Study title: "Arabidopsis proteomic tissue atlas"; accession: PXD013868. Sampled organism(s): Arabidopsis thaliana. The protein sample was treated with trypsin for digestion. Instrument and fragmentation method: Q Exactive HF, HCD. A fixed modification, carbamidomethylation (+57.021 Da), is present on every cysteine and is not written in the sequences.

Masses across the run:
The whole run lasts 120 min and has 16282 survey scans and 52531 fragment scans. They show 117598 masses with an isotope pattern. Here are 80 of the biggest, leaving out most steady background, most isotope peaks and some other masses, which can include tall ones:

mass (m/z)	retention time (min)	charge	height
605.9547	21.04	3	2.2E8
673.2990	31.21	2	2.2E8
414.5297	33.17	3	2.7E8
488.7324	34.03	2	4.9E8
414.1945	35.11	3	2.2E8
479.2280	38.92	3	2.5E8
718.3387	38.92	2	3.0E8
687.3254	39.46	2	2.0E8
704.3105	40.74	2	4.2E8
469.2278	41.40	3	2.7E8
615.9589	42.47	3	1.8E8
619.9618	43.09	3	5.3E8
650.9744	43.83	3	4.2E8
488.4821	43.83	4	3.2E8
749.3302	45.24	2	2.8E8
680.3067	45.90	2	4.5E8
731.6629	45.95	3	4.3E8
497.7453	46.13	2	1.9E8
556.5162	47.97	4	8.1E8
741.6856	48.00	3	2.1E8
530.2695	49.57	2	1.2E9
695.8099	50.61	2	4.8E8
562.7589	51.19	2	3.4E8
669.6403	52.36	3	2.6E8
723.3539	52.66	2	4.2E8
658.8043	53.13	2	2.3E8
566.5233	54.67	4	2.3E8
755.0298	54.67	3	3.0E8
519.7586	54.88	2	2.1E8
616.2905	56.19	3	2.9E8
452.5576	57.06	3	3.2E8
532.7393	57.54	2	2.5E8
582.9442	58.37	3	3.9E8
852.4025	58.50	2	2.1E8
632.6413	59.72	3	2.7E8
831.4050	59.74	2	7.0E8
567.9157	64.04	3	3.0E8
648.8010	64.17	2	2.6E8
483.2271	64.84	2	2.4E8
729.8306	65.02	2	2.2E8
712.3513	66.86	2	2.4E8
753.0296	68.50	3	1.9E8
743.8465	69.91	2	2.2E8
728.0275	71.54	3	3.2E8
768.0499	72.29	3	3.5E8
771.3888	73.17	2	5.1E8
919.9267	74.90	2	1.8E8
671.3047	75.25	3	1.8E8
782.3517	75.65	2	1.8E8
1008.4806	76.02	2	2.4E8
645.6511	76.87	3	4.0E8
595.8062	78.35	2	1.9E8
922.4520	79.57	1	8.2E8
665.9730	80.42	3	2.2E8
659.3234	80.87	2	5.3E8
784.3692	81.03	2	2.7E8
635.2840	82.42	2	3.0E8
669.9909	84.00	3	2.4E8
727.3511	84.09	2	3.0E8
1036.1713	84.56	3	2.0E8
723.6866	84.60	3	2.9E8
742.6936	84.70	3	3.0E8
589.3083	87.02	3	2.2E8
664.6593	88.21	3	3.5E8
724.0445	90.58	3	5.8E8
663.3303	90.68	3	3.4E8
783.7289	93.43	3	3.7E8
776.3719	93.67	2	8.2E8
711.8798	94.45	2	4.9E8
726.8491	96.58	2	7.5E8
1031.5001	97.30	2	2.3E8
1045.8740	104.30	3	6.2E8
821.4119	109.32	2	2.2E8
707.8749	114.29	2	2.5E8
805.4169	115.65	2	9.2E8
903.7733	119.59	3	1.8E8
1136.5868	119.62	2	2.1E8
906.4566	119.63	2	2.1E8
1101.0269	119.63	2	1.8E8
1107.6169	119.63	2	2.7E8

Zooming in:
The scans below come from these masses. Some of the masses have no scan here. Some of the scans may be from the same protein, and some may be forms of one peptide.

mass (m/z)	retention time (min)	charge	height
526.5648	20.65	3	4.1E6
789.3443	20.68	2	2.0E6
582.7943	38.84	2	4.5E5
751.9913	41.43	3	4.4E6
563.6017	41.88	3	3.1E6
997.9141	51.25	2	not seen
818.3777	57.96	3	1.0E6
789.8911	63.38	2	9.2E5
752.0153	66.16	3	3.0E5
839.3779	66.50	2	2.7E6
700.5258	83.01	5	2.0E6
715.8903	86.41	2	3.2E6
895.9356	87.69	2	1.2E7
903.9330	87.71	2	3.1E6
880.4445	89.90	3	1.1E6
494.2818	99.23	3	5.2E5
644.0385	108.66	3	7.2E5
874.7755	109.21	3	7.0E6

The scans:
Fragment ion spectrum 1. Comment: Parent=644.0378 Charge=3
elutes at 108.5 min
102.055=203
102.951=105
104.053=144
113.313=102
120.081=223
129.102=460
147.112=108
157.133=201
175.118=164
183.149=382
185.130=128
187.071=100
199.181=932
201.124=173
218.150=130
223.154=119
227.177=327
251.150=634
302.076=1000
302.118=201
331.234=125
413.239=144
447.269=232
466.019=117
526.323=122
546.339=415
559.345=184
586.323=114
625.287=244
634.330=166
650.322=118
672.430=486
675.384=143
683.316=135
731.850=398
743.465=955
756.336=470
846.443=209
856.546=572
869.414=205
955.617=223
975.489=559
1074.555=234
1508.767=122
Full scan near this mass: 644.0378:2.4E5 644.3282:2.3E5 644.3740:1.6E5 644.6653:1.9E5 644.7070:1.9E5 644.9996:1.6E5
Hits: {"HLPVVENGEVIALLDIAK": 0.99}
Marked peaks:
102.055=203 <imm E>
102.951=105 <n/a>
104.053=144 <n/a>
113.313=102 <n/a>
120.081=223 <n/a>
129.102=460 <y1-H2O>
147.112=108 <y1>
157.133=201 <internal-IA-CO>
175.118=164 <n/a>
183.149=382 <n/a>
185.130=128 <internal-IA>
187.071=100 <internal-GE>
199.181=932 <internal-LL-CO>
201.124=173 <y2-NH3>
218.150=130 <y2>
223.154=119 <a2>
227.177=327 <internal-LL>
251.150=634 <b2>
302.076=1000 <n/a>
302.118=201 <n/a>
331.234=125 <y3>
413.239=144 <internal-EVIA>
447.269=232 <b4>
466.019=117 <n/a>
526.323=122 <n/a>
546.339=415 <b5>
559.345=184 <y5>
586.323=114 <n/a>
625.287=244 <n/a>
634.330=166 <n/a>
650.322=118 <n/a>
672.430=486 <y6>
675.384=143 <b6>
683.316=135 <n/a>
731.850=398 <n/a>
743.465=955 <y7>
756.336=470 <n/a>
846.443=209 <b8>
856.546=572 <y8>
869.414=205 <n/a>
955.617=223 <y9>
975.489=559 <b9>
1074.555=234 <b10>
1508.767=122 <n/a>

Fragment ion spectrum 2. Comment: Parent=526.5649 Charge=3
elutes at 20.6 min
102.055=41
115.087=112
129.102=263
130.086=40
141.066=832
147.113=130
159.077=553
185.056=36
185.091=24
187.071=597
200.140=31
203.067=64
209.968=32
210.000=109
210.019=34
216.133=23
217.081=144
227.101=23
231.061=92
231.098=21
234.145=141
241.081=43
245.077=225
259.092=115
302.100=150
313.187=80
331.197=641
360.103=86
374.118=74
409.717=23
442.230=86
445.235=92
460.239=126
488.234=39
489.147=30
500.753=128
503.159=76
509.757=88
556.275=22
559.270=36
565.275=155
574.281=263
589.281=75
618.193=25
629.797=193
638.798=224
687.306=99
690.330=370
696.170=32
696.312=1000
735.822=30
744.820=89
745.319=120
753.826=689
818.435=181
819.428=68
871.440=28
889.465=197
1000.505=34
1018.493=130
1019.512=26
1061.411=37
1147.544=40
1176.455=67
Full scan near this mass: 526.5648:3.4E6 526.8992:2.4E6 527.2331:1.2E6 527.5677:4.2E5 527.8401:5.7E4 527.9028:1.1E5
Hits: {"ADDEEEAKTEEPSK": 0.99}
Marked peaks:
102.055=41 <imm E>
115.087=112 <n/a>
129.102=263 <y1-H2O>
130.086=40 <y1-NH3>
141.066=832 <n/a>
147.113=130 <y1>
159.077=553 <a2>
185.056=36 <n/a>
185.091=24 <internal-PS>
187.071=597 <b2>
200.140=31 <internal-AK>
203.067=64 <internal-DD-CO>
209.968=32 <n/a>
210.000=109 <n/a>
210.019=34 <n/a>
216.133=23 <y2-H2O>
217.081=144 <internal-DE-CO>
227.101=23 <internal-EP>
231.061=92 <internal-DD>
231.098=21 <internal-TE>
234.145=141 <y2>
241.081=43 <internal-EE-H2O>
245.077=225 <internal-DE>
259.092=115 <internal-EE>
302.100=150 <b3>
313.187=80 <y3-H2O>
331.197=641 <y3>
360.103=86 <internal-DDE>
374.118=74 <internal-DEE>
409.717=23 <y7²⁺>
442.230=86 <y4-H2O>
445.235=92 <y8²⁺>
460.239=126 <y4>
488.234=39 <internal-KTEE>
489.147=30 <internal-DDEE>
500.753=128 <y9-H2O²⁺>
503.159=76 <internal-DEEE>
509.757=88 <y9²⁺>
556.275=22 <n/a>
559.270=36 <n/a>
565.275=155 <y10-H2O²⁺>
574.281=263 <y10²⁺>
589.281=75 <y5>
618.193=25 <n/a>
629.797=193 <y11-H2O²⁺>
638.798=224 <y11²⁺>
687.306=99 <y12-H2O²⁺>
690.330=370 <y6>
696.170=32 <n/a>
696.312=1000 <y12²⁺>
735.822=30 <n/a>
744.820=89 <y13-H2O²⁺>
745.319=120 <y13-NH3²⁺>
753.826=689 <y13²⁺>
818.435=181 <y7>
819.428=68 <n/a>
871.440=28 <y8-H2O>
889.465=197 <y8>
1000.505=34 <y9-H2O>
1018.493=130 <y9>
1019.512=26 <n/a>
1061.411=37 <n/a>
1147.544=40 <y10>
1176.455=67 <n/a>

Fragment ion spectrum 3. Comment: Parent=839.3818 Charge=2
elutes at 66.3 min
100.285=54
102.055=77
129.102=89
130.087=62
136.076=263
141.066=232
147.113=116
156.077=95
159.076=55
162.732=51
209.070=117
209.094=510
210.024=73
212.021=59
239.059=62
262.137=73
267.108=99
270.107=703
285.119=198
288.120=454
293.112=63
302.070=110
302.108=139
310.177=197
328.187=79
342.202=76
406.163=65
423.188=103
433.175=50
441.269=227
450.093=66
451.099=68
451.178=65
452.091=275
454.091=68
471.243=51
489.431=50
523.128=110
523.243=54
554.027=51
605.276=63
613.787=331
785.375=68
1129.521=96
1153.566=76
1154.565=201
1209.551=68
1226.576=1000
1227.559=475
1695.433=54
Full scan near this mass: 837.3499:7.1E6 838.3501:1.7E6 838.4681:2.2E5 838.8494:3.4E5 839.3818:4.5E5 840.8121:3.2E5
Hits: {"GTEYPGTGEYVNFDK via the M+1 peak": 0.99}
Marked peaks:
100.285=54 <n/a>
102.055=77 <imm E>
129.102=89 <y1-H2O>
130.087=62 <y1-NH3>
136.076=263 <imm Y>
141.066=232 <b2-H2O>
147.113=116 <y1>
156.077=95 <n/a>
159.076=55 <b2>
162.732=51 <n/a>
209.070=117 <n/a>
209.094=510 <n/a>
210.024=73 <n/a>
212.021=59 <n/a>
239.059=62 <n/a>
262.137=73 <y2>
267.108=99 <n/a>
270.107=703 <b3-H2O>
285.119=198 <n/a>
288.120=454 <b3>
293.112=63 <internal-EY>
302.070=110 <n/a>
302.108=139 <n/a>
310.177=197 <n/a>
328.187=79 <n/a>
342.202=76 <n/a>
406.163=65 <n/a>
423.188=103 <a4>
433.175=50 <b4-H2O>
441.269=227 <n/a>
450.093=66 <n/a>
451.099=68 <n/a>
451.178=65 <b4>
452.091=275 <n/a>
454.091=68 <n/a>
471.243=51 <n/a>
489.431=50 <n/a>
523.128=110 <n/a>
523.243=54 <y4>
554.027=51 <n/a>
605.276=63 <y11-NH3²⁺>
613.787=331 <y11²⁺>
785.375=68 <y6>
1129.521=96 <y10>
1153.566=76 <n/a>
1154.565=201 <n/a>
1209.551=68 <y11-NH3>
1226.576=1000 <y11>
1227.559=475 <n/a>
1695.433=54 <n/a>

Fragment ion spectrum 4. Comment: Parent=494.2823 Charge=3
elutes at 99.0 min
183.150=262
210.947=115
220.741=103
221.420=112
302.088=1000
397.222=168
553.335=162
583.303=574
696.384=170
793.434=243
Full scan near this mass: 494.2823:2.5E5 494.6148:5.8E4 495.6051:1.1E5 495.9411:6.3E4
Hits: {"YKLPSVPLNFFR": 0.90}
Marked peaks:
183.150=262 <n/a>
210.947=115 <n/a>
220.741=103 <n/a>
221.420=112 <n/a>
302.088=1000 <n/a>
397.222=168 <y6²⁺>
553.335=162 <n/a>
583.303=574 <y4>
696.384=170 <y5>
793.434=243 <y6>

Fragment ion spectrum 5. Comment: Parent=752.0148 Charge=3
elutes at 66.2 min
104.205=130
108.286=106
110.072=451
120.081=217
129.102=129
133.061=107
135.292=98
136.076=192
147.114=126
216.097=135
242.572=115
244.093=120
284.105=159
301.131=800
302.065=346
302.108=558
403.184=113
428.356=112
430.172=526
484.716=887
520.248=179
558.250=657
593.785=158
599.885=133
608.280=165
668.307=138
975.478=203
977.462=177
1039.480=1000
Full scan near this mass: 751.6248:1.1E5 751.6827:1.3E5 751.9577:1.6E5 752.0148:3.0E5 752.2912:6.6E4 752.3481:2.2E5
Hits: {"YHEISGSGHFVPFVEGM[Oxidation]TDK via the M+1 peak": 0.90}
Marked peaks:
104.205=130 <n/a>
108.286=106 <n/a>
110.072=451 <imm H>
120.081=217 <imm F>
129.102=129 <y1-H2O>
133.061=107 <n/a>
135.292=98 <n/a>
136.076=192 <imm Y>
147.114=126 <y1>
216.097=135 <n/a>
242.572=115 <n/a>
244.093=120 <n/a>
284.105=159 <n/a>
301.131=800 <b2>
302.065=346 <n/a>
302.108=558 <n/a>
403.184=113 <n/a>
428.356=112 <n/a>
430.172=526 <b3>
484.716=887 <b9²⁺>
520.248=179 <y9²⁺>
558.250=657 <b10²⁺>
593.785=158 <n/a>
599.885=133 <n/a>
608.280=165 <n/a>
668.307=138 <n/a>
975.478=203 <y9-CH4SO>
977.462=177 <n/a>
1039.480=1000 <y9>

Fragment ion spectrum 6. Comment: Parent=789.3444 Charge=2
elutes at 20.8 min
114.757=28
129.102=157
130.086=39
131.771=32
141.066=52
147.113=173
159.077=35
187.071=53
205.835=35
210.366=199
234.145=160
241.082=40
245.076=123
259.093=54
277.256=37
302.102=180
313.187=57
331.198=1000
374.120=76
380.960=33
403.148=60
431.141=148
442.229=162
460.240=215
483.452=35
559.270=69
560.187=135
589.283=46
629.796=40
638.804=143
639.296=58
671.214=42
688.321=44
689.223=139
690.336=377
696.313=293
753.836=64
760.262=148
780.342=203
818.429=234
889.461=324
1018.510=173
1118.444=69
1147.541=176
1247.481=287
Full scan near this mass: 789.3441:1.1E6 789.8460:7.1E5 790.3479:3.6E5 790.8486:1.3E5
Same neutral mass as scan 2, at another charge and at about the same time. Recurring here: that scan's y6, y7, y8, y9, y10, y11²⁺, y12²⁺ and y13²⁺.
Hits: {"ADDEEEAKTEEPSK": 0.99}
Marked peaks:
114.757=28 <n/a>
129.102=157 <y1-H2O>
130.086=39 <y1-NH3>
131.771=32 <n/a>
141.066=52 <n/a>
147.113=173 <y1>
159.077=35 <a2>
187.071=53 <b2>
205.835=35 <n/a>
210.366=199 <n/a>
234.145=160 <y2>
241.082=40 <internal-EE-H2O>
245.076=123 <internal-DE>
259.093=54 <internal-EE>
277.256=37 <n/a>
302.102=180 <b3>
313.187=57 <y3-H2O>
331.198=1000 <y3>
374.120=76 <internal-DEE>
380.960=33 <n/a>
403.148=60 <a4>
431.141=148 <b4>
442.229=162 <y4-H2O>
460.240=215 <y4>
483.452=35 <n/a>
559.270=69 <n/a>
560.187=135 <b5>
589.283=46 <y5>
629.796=40 <y11-H2O²⁺>
638.804=143 <y11²⁺>
639.296=58 <n/a>
671.214=42 <b6-H2O>
688.321=44 <n/a>
689.223=139 <b6>
690.336=377 <y6>
696.313=293 <y12²⁺>
753.836=64 <y13²⁺>
760.262=148 <b7>
780.342=203 <p-H2O²⁺>
818.429=234 <y7>
889.461=324 <y8>
1018.510=173 <y9>
1118.444=69 <b10>
1147.541=176 <y10>
1247.481=287 <b11>

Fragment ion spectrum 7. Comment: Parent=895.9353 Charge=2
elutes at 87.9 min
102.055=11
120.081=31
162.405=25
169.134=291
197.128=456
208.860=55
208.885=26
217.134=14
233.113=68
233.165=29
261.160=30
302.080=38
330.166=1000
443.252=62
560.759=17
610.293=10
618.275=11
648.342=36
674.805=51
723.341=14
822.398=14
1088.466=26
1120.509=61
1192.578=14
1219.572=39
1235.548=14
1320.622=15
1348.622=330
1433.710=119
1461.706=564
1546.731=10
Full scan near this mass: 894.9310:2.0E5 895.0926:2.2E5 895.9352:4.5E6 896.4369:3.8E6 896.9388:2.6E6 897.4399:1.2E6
Hits: {"IFGSSRPEMDVEIPVD": 0.90}
Marked peaks:
102.055=11 <imm E>
120.081=31 <imm F>
162.405=25 <n/a>
169.134=291 <internal-PV-CO>
197.128=456 <internal-PV>
208.860=55 <n/a>
208.885=26 <n/a>
217.134=14 <n/a>
233.113=68 <y2>
233.165=29 <a2>
261.160=30 <b2>
302.080=38 <n/a>
330.166=1000 <y3>
443.252=62 <y4>
560.759=17 <b10²⁺>
610.293=10 <b11²⁺>
618.275=11 <n/a>
648.342=36 <b6>
674.805=51 <n/a>
723.341=14 <n/a>
822.398=14 <n/a>
1088.466=26 <n/a>
1120.509=61 <b10>
1192.578=14 <n/a>
1219.572=39 <b11>
1235.548=14 <n/a>
1320.622=15 <a12>
1348.622=330 <b12>
1433.710=119 <a13>
1461.706=564 <b13>
1546.731=10 <n/a>

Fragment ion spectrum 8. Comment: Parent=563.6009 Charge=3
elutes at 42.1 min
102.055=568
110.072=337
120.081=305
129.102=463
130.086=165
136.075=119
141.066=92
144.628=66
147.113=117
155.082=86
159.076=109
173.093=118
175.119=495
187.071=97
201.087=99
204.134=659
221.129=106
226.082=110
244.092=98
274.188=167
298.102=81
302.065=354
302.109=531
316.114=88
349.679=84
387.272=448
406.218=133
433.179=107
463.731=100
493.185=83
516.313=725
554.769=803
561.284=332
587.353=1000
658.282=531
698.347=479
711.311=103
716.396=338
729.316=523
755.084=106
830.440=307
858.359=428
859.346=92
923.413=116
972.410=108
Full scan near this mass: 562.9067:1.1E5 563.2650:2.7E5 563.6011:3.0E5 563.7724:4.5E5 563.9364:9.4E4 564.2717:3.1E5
Hits: {"ERQEDAENEAELVR via the M+1 peak": 0.99}
Marked peaks:
102.055=568 <a1>
110.072=337 <n/a>
120.081=305 <n/a>
129.102=463 <n/a>
130.086=165 <n/a>
136.075=119 <n/a>
141.066=92 <n/a>
144.628=66 <n/a>
147.113=117 <n/a>
155.082=86 <n/a>
159.076=109 <internal-DA-CO>
173.093=118 <internal-AE-CO>
175.119=495 <y1>
187.071=97 <internal-DA>
201.087=99 <internal-AE>
204.134=659 <n/a>
221.129=106 <n/a>
226.082=110 <internal-EN-H2O>
244.092=98 <internal-EN>
274.188=167 <y2>
298.102=81 <internal-EDA-H2O>
302.065=354 <n/a>
302.109=531 <n/a>
316.114=88 <internal-EDA>
349.679=84 <n/a>
387.272=448 <y3>
406.218=133 <n/a>
433.179=107 <n/a>
463.731=100 <n/a>
493.185=83 <n/a>
516.313=725 <y4>
554.769=803 <n/a>
561.284=332 <n/a>
587.353=1000 <y5>
658.282=531 <b5>
698.347=479 <n/a>
711.311=103 <b6-H2O>
716.396=338 <y6>
729.316=523 <b6>
755.084=106 <n/a>
830.440=307 <y7>
858.359=428 <b7>
859.346=92 <n/a>
923.413=116 <n/a>
972.410=108 <b8>

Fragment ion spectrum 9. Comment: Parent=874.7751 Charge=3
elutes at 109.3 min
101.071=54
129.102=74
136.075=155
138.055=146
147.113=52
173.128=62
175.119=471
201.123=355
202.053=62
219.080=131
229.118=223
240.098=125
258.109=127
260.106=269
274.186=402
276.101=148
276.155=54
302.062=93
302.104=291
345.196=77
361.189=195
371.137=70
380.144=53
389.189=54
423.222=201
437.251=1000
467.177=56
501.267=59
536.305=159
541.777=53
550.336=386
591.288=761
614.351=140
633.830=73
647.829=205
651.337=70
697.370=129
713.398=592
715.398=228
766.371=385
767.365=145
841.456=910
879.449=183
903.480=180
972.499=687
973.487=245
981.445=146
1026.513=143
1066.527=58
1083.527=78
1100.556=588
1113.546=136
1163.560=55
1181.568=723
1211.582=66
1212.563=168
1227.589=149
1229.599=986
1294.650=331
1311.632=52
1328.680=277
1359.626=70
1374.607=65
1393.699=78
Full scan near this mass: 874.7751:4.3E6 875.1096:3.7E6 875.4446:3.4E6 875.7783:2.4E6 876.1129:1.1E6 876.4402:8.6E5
Hits: {"LSGDKLTSTYDLVEQMQYLYVR": 0.99}
Marked peaks:
101.071=54 <imm Q>
129.102=74 <n/a>
136.075=155 <imm Y>
138.055=146 <n/a>
147.113=52 <n/a>
173.128=62 <a2>
175.119=471 <y1>
201.123=355 <b2>
202.053=62 <n/a>
219.080=131 <n/a>
229.118=223 <internal-DL>
240.098=125 <internal-EQ-H2O>
258.109=127 <internal-EQ>
260.106=269 <internal-QM>
274.186=402 <y2>
276.101=148 <n/a>
276.155=54 <n/a>
302.062=93 <n/a>
302.104=291 <n/a>
345.196=77 <n/a>
361.189=195 <n/a>
371.137=70 <n/a>
380.144=53 <internal-TYD>
389.189=54 <n/a>
423.222=201 <n/a>
437.251=1000 <y3>
467.177=56 <internal-STYD>
501.267=59 <b5>
536.305=159 <n/a>
541.777=53 <n/a>
550.336=386 <y4>
591.288=761 <b11²⁺>
614.351=140 <b6>
633.830=73 <n/a>
647.829=205 <b12²⁺>
651.337=70 <n/a>
697.370=129 <b13²⁺>
713.398=592 <y5>
715.398=228 <b7>
766.371=385 <n/a>
767.365=145 <n/a>
841.456=910 <y6>
879.449=183 <n/a>
903.480=180 <b9>
972.499=687 <y7>
973.487=245 <n/a>
981.445=146 <n/a>
1026.513=143 <n/a>
1066.527=58 <n/a>
1083.527=78 <y8-NH3>
1100.556=588 <y8>
1113.546=136 <n/a>
1163.560=55 <b11-H2O>
1181.568=723 <b11>
1211.582=66 <n/a>
1212.563=168 <y9-NH3>
1227.589=149 <n/a>
1229.599=986 <y9>
1294.650=331 <b12>
1311.632=52 <y10-NH3>
1328.680=277 <n/a>
1359.626=70 <n/a>
1374.607=65 <n/a>
1393.699=78 <n/a>

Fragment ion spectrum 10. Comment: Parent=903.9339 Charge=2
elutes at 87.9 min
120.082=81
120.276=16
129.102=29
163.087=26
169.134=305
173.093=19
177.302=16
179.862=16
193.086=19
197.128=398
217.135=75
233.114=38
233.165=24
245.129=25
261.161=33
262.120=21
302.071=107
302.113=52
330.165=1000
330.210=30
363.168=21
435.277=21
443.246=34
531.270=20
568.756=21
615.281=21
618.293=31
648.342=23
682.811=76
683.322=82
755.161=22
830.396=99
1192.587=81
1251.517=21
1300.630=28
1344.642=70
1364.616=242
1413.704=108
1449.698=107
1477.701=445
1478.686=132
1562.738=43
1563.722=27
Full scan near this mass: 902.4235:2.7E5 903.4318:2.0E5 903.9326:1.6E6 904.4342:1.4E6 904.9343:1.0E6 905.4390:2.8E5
Compared with scan 7, this peptide measures about 16.00 Da heavier. Recurring here: that scan's b2, b6, y2, y3 and y4. Shifted by that mass, divided by the ion's charge: that scan's b10²⁺ to 568.756, b11²⁺ to 618.293, b12 to 1364.616, b13 to 1477.701.
Hits: {"IFGSSRPEM[Oxidation]DVEIPVD": 0.90}
Marked peaks:
120.082=81 <imm F>
120.276=16 <n/a>
129.102=29 <n/a>
163.087=26 <n/a>
169.134=305 <internal-PV-CO>
173.093=19 <n/a>
177.302=16 <n/a>
179.862=16 <n/a>
193.086=19 <n/a>
197.128=398 <internal-PV>
217.135=75 <n/a>
233.114=38 <y2>
233.165=24 <a2>
245.129=25 <n/a>
261.161=33 <b2>
262.120=21 <n/a>
302.071=107 <n/a>
302.113=52 <n/a>
330.165=1000 <y3>
330.210=30 <n/a>
363.168=21 <n/a>
435.277=21 <n/a>
443.246=34 <y4>
531.270=20 <n/a>
568.756=21 <b10²⁺>
615.281=21 <n/a>
618.293=31 <b11²⁺>
648.342=23 <b6>
682.811=76 <b12²⁺>
683.322=82 <n/a>
755.161=22 <n/a>
830.396=99 <n/a>
1192.587=81 <n/a>
1251.517=21 <n/a>
1300.630=28 <n/a>
1344.642=70 <n/a>
1364.616=242 <b12>
1413.704=108 <b13-CH4SO>
1449.698=107 <a13>
1477.701=445 <b13>
1478.686=132 <n/a>
1562.738=43 <n/a>
1563.722=27 <n/a>

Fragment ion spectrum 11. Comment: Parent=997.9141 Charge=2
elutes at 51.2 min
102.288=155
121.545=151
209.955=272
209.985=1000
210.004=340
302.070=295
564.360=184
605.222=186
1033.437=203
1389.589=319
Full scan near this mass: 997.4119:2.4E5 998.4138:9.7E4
Hits: {"DVM[Oxidation]ENPCVASDGYTYEK via the M+1 peak": 0.60, "something unlisted": 0.40}
Marked peaks:
102.288=155 <n/a>
121.545=151 <n/a>
209.955=272 <n/a>
209.985=1000 <n/a>
210.004=340 <n/a>
302.070=295 <n/a>
564.360=184 <n/a>
605.222=186 <b5>
1033.437=203 <y9>
1389.589=319 <y12>

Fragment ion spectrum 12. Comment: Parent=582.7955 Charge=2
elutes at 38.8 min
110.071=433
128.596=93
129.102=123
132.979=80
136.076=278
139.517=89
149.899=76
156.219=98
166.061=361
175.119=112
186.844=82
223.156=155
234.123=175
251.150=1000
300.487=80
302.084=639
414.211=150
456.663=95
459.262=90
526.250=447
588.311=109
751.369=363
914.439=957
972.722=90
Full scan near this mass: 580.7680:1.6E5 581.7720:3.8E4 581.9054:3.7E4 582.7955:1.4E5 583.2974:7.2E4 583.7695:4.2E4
Hits: {"LHYYEAVNR": 0.99}
Marked peaks:
110.071=433 <imm H>
128.596=93 <n/a>
129.102=123 <n/a>
132.979=80 <n/a>
136.076=278 <imm Y>
139.517=89 <n/a>
149.899=76 <n/a>
156.219=98 <n/a>
166.061=361 <n/a>
175.119=112 <y1>
186.844=82 <n/a>
223.156=155 <a2>
234.123=175 <n/a>
251.150=1000 <b2>
300.487=80 <n/a>
302.084=639 <n/a>
414.211=150 <b3>
456.663=95 <n/a>
459.262=90 <y4>
526.250=447 <y8²⁺>
588.311=109 <y5>
751.369=363 <y6>
914.439=957 <y7>
972.722=90 <n/a>

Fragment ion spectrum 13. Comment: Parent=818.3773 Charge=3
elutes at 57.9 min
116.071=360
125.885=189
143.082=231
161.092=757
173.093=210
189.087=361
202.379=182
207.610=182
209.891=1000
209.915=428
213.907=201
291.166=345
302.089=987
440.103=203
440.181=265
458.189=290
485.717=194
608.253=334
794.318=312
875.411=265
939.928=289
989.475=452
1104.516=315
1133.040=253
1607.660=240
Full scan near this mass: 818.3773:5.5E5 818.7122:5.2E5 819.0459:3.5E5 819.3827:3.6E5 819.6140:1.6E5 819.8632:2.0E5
Hits: {"STGTEVELGLETDKQAADSDDSGK": 0.90}
Marked peaks:
116.071=360 <n/a>
125.885=189 <n/a>
143.082=231 <internal-AA>
161.092=757 <a2>
173.093=210 <n/a>
189.087=361 <b2>
202.379=182 <n/a>
207.610=182 <n/a>
209.891=1000 <n/a>
209.915=428 <n/a>
213.907=201 <n/a>
291.166=345 <y3>
302.089=987 <n/a>
440.103=203 <n/a>
440.181=265 <n/a>
458.189=290 <b5-H2O>
485.717=194 <n/a>
608.253=334 <y6>
794.318=312 <y8>
875.411=265 <y17²⁺>
939.928=289 <y18²⁺>
989.475=452 <y19²⁺>
1104.516=315 <y21²⁺>
1133.040=253 <y22²⁺>
1607.660=240 <n/a>

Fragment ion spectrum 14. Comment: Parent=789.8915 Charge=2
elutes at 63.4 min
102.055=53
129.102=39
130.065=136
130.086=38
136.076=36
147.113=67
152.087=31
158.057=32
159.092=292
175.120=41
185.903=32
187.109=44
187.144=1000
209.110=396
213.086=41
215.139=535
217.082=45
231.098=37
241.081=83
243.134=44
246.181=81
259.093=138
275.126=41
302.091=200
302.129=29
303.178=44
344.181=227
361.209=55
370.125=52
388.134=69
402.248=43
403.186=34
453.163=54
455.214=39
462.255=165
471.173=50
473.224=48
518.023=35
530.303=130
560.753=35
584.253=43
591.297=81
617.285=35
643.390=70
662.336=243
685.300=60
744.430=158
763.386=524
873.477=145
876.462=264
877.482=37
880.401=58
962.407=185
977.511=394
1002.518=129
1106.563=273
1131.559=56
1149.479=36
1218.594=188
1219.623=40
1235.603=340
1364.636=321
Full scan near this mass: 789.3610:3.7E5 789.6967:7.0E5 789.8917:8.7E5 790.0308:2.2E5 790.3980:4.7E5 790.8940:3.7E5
Hits: {"TLEEETITAETDVK": 0.99}
Marked peaks:
102.055=53 <imm E>
129.102=39 <y1-H2O>
130.065=136 <n/a>
130.086=38 <y1-NH3>
136.076=36 <n/a>
147.113=67 <y1>
152.087=31 <n/a>
158.057=32 <n/a>
159.092=292 <n/a>
175.120=41 <n/a>
185.903=32 <n/a>
187.109=44 <n/a>
187.144=1000 <a2>
209.110=396 <n/a>
213.086=41 <internal-ET-H2O>
215.139=535 <b2>
217.082=45 <internal-TD>
231.098=37 <internal-ET>
241.081=83 <internal-EE-H2O>
243.134=44 <internal-LE>
246.181=81 <y2>
259.093=138 <internal-EE>
275.126=41 <n/a>
302.091=200 <n/a>
302.129=29 <n/a>
303.178=44 <n/a>
344.181=227 <b3>
361.209=55 <y3>
370.125=52 <internal-EEE-H2O>
388.134=69 <internal-EEE>
402.248=43 <n/a>
403.186=34 <n/a>
453.163=54 <n/a>
455.214=39 <b4-H2O>
462.255=165 <y4>
471.173=50 <n/a>
473.224=48 <b4>
518.023=35 <n/a>
530.303=130 <n/a>
560.753=35 <n/a>
584.253=43 <b5-H2O>
591.297=81 <y5>
617.285=35 <n/a>
643.390=70 <n/a>
662.336=243 <y6>
685.300=60 <b6-H2O>
744.430=158 <n/a>
763.386=524 <y7>
873.477=145 <n/a>
876.462=264 <y8>
877.482=37 <n/a>
880.401=58 <n/a>
962.407=185 <n/a>
977.511=394 <y9>
1002.518=129 <n/a>
1106.563=273 <y10>
1131.559=56 <n/a>
1149.479=36 <n/a>
1218.594=188 <b11>
1219.623=40 <n/a>
1235.603=340 <y11>
1364.636=321 <y12>

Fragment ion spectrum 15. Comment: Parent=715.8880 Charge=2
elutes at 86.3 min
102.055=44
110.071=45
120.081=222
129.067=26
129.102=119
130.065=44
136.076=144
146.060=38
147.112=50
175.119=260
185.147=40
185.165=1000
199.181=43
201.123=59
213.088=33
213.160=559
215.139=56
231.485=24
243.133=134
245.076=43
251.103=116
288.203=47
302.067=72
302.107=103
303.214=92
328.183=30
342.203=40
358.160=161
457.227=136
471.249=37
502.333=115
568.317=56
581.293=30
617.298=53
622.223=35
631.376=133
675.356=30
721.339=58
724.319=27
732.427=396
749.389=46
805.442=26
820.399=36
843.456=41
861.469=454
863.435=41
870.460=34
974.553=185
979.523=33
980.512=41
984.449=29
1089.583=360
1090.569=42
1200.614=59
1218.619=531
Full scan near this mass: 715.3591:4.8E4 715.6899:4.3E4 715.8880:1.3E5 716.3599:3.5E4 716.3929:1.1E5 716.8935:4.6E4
Hits: {"VLEDLETETLLR": 0.99}
Marked peaks:
102.055=44 <imm E>
110.071=45 <n/a>
120.081=222 <n/a>
129.067=26 <n/a>
129.102=119 <n/a>
130.065=44 <n/a>
136.076=144 <n/a>
146.060=38 <n/a>
147.112=50 <n/a>
175.119=260 <y1>
185.147=40 <n/a>
185.165=1000 <a2>
199.181=43 <n/a>
201.123=59 <n/a>
213.088=33 <n/a>
213.160=559 <b2>
215.139=56 <internal-TL>
231.485=24 <n/a>
243.133=134 <internal-LE>
245.076=43 <internal-ED>
251.103=116 <n/a>
288.203=47 <y2>
302.067=72 <n/a>
302.107=103 <n/a>
303.214=92 <n/a>
328.183=30 <n/a>
342.203=40 <b3>
358.160=161 <internal-LED>
457.227=136 <b4>
471.249=37 <internal-LEDL>
502.333=115 <y4>
568.317=56 <n/a>
581.293=30 <n/a>
617.298=53 <n/a>
622.223=35 <n/a>
631.376=133 <y5>
675.356=30 <n/a>
721.339=58 <n/a>
724.319=27 <n/a>
732.427=396 <y6>
749.389=46 <n/a>
805.442=26 <n/a>
820.399=36 <n/a>
843.456=41 <y7-H2O>
861.469=454 <y7>
863.435=41 <n/a>
870.460=34 <n/a>
974.553=185 <y8>
979.523=33 <n/a>
980.512=41 <n/a>
984.449=29 <n/a>
1089.583=360 <y9>
1090.569=42 <n/a>
1200.614=59 <y10-H2O>
1218.619=531 <y10>

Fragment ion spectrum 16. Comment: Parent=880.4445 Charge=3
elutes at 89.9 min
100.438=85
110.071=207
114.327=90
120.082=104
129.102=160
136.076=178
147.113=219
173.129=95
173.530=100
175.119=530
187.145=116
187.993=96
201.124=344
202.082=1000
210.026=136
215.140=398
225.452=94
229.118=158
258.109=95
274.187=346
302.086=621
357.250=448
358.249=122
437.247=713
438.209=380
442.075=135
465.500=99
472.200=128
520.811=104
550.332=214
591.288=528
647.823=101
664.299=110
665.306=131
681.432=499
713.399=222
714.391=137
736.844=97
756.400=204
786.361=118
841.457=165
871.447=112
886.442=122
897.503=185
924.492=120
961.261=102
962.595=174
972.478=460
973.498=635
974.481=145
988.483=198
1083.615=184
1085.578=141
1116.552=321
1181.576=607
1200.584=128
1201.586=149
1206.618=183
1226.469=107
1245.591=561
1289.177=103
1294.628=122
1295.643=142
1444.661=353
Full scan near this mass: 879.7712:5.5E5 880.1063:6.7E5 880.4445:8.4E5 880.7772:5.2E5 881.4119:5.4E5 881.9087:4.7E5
Hits: {"LSGDKLTSTYDLVEQM[Oxidation]QYLYVR via the M+1 peak": 0.99}
Marked peaks:
100.438=85 <n/a>
110.071=207 <n/a>
114.327=90 <n/a>
120.082=104 <n/a>
129.102=160 <n/a>
136.076=178 <imm Y>
147.113=219 <n/a>
173.129=95 <a2>
173.530=100 <n/a>
175.119=530 <y1>
187.145=116 <n/a>
187.993=96 <n/a>
201.124=344 <b2>
202.082=1000 <n/a>
210.026=136 <n/a>
215.140=398 <n/a>
225.452=94 <n/a>
229.118=158 <n/a>
258.109=95 <n/a>
274.187=346 <y2>
302.086=621 <n/a>
357.250=448 <n/a>
358.249=122 <n/a>
437.247=713 <y3>
438.209=380 <n/a>
442.075=135 <n/a>
465.500=99 <n/a>
472.200=128 <n/a>
520.811=104 <n/a>
550.332=214 <y4>
591.288=528 <b11²⁺>
647.823=101 <b12²⁺>
664.299=110 <n/a>
665.306=131 <n/a>
681.432=499 <n/a>
713.399=222 <y5>
714.391=137 <n/a>
736.844=97 <n/a>
756.400=204 <n/a>
786.361=118 <n/a>
841.457=165 <y6>
871.447=112 <n/a>
886.442=122 <b9-NH3>
897.503=185 <n/a>
924.492=120 <y7-CH4SO>
961.261=102 <n/a>
962.595=174 <n/a>
972.478=460 <n/a>
973.498=635 <n/a>
974.481=145 <n/a>
988.483=198 <y7>
1083.615=184 <n/a>
1085.578=141 <n/a>
1116.552=321 <y8>
1181.576=607 <b11>
1200.584=128 <n/a>
1201.586=149 <n/a>
1206.618=183 <n/a>
1226.469=107 <n/a>
1245.591=561 <y9>
1289.177=103 <n/a>
1294.628=122 <b12>
1295.643=142 <b12 isotope>
1444.661=353 <n/a>

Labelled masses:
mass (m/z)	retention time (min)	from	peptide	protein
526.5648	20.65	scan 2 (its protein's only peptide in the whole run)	ADDEEEAKTEEPSK	NOP5-1 (rests on one peptide)
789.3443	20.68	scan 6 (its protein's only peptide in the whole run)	ADDEEEAKTEEPSK	NOP5-1 (rests on one peptide)
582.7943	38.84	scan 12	LHYYEAVNR	hypothetical protein (A0A7G2EQ50)
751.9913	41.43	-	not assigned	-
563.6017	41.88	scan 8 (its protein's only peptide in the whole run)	ERQEDAENEAELVR via the M+1 peak	PUB51 (rests on one peptide)
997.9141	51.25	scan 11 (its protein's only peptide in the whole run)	DVM[Oxidation]ENPCVASDGYTYEK via the M+1 peak (uncertain)	PUB51, if the peptide is right (rests on one peptide)
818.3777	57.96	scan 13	STGTEVELGLETDKQAADSDDSGK	PMIR2
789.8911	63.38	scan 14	TLEEETITAETDVK	hypothetical protein (A0A7G2EQ50)
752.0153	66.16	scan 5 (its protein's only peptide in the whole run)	YHEISGSGHFVPFVEGM[Oxidation]TDK via the M+1 peak	Alpha/beta-Hydrolases superfamily protein (A0A1I9LMU3) (rests on one peptide)
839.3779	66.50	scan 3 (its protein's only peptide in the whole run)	GTEYPGTGEYVNFDK via the M+1 peak	MSRB3 (rests on one peptide)
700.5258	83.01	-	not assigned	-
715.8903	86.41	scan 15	VLEDLETETLLR	PMIR2
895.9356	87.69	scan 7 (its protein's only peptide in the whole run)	IFGSSRPEMDVEIPVD	Calcineurin-like protein (Q8LBK7) (rests on one peptide)
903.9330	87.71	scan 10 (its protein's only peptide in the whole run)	IFGSSRPEM[Oxidation]DVEIPVD	Calcineurin-like protein (Q8LBK7) (rests on one peptide)
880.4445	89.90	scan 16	LSGDKLTSTYDLVEQM[Oxidation]QYLYVR via the M+1 peak	FTIP3
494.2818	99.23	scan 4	YKLPSVPLNFFR	FTIP3 (or a close relative)
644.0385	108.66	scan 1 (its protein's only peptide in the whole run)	HLPVVENGEVIALLDIAK	CBSCBSPB4 (or a close relative) (rests on one peptide)
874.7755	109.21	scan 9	LSGDKLTSTYDLVEQMQYLYVR	FTIP3

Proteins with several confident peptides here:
- Scans 4, 9 and 16: 2 peptides of FT-interacting protein 3 (FTIP3, Q9M2R0). These scans cover residues 23-44 and 752-763 of its 773 residues. 1 of the peptides could also come from a close relative.
- Scans 12 and 14: 2 peptides of hypothetical protein (AT9943_LOCUS13290, A0A7G2EQ50). These scans cover residues 112-125 and 420-428 of its 489 residues.
- Scans 13 and 15: 2 peptides of Protein PLASTID MOVEMENT IMPAIRED 1-RELATED 2 (PMIR2, Q7Y219). These scans cover residues 296-319 and 542-553 of its 976 residues.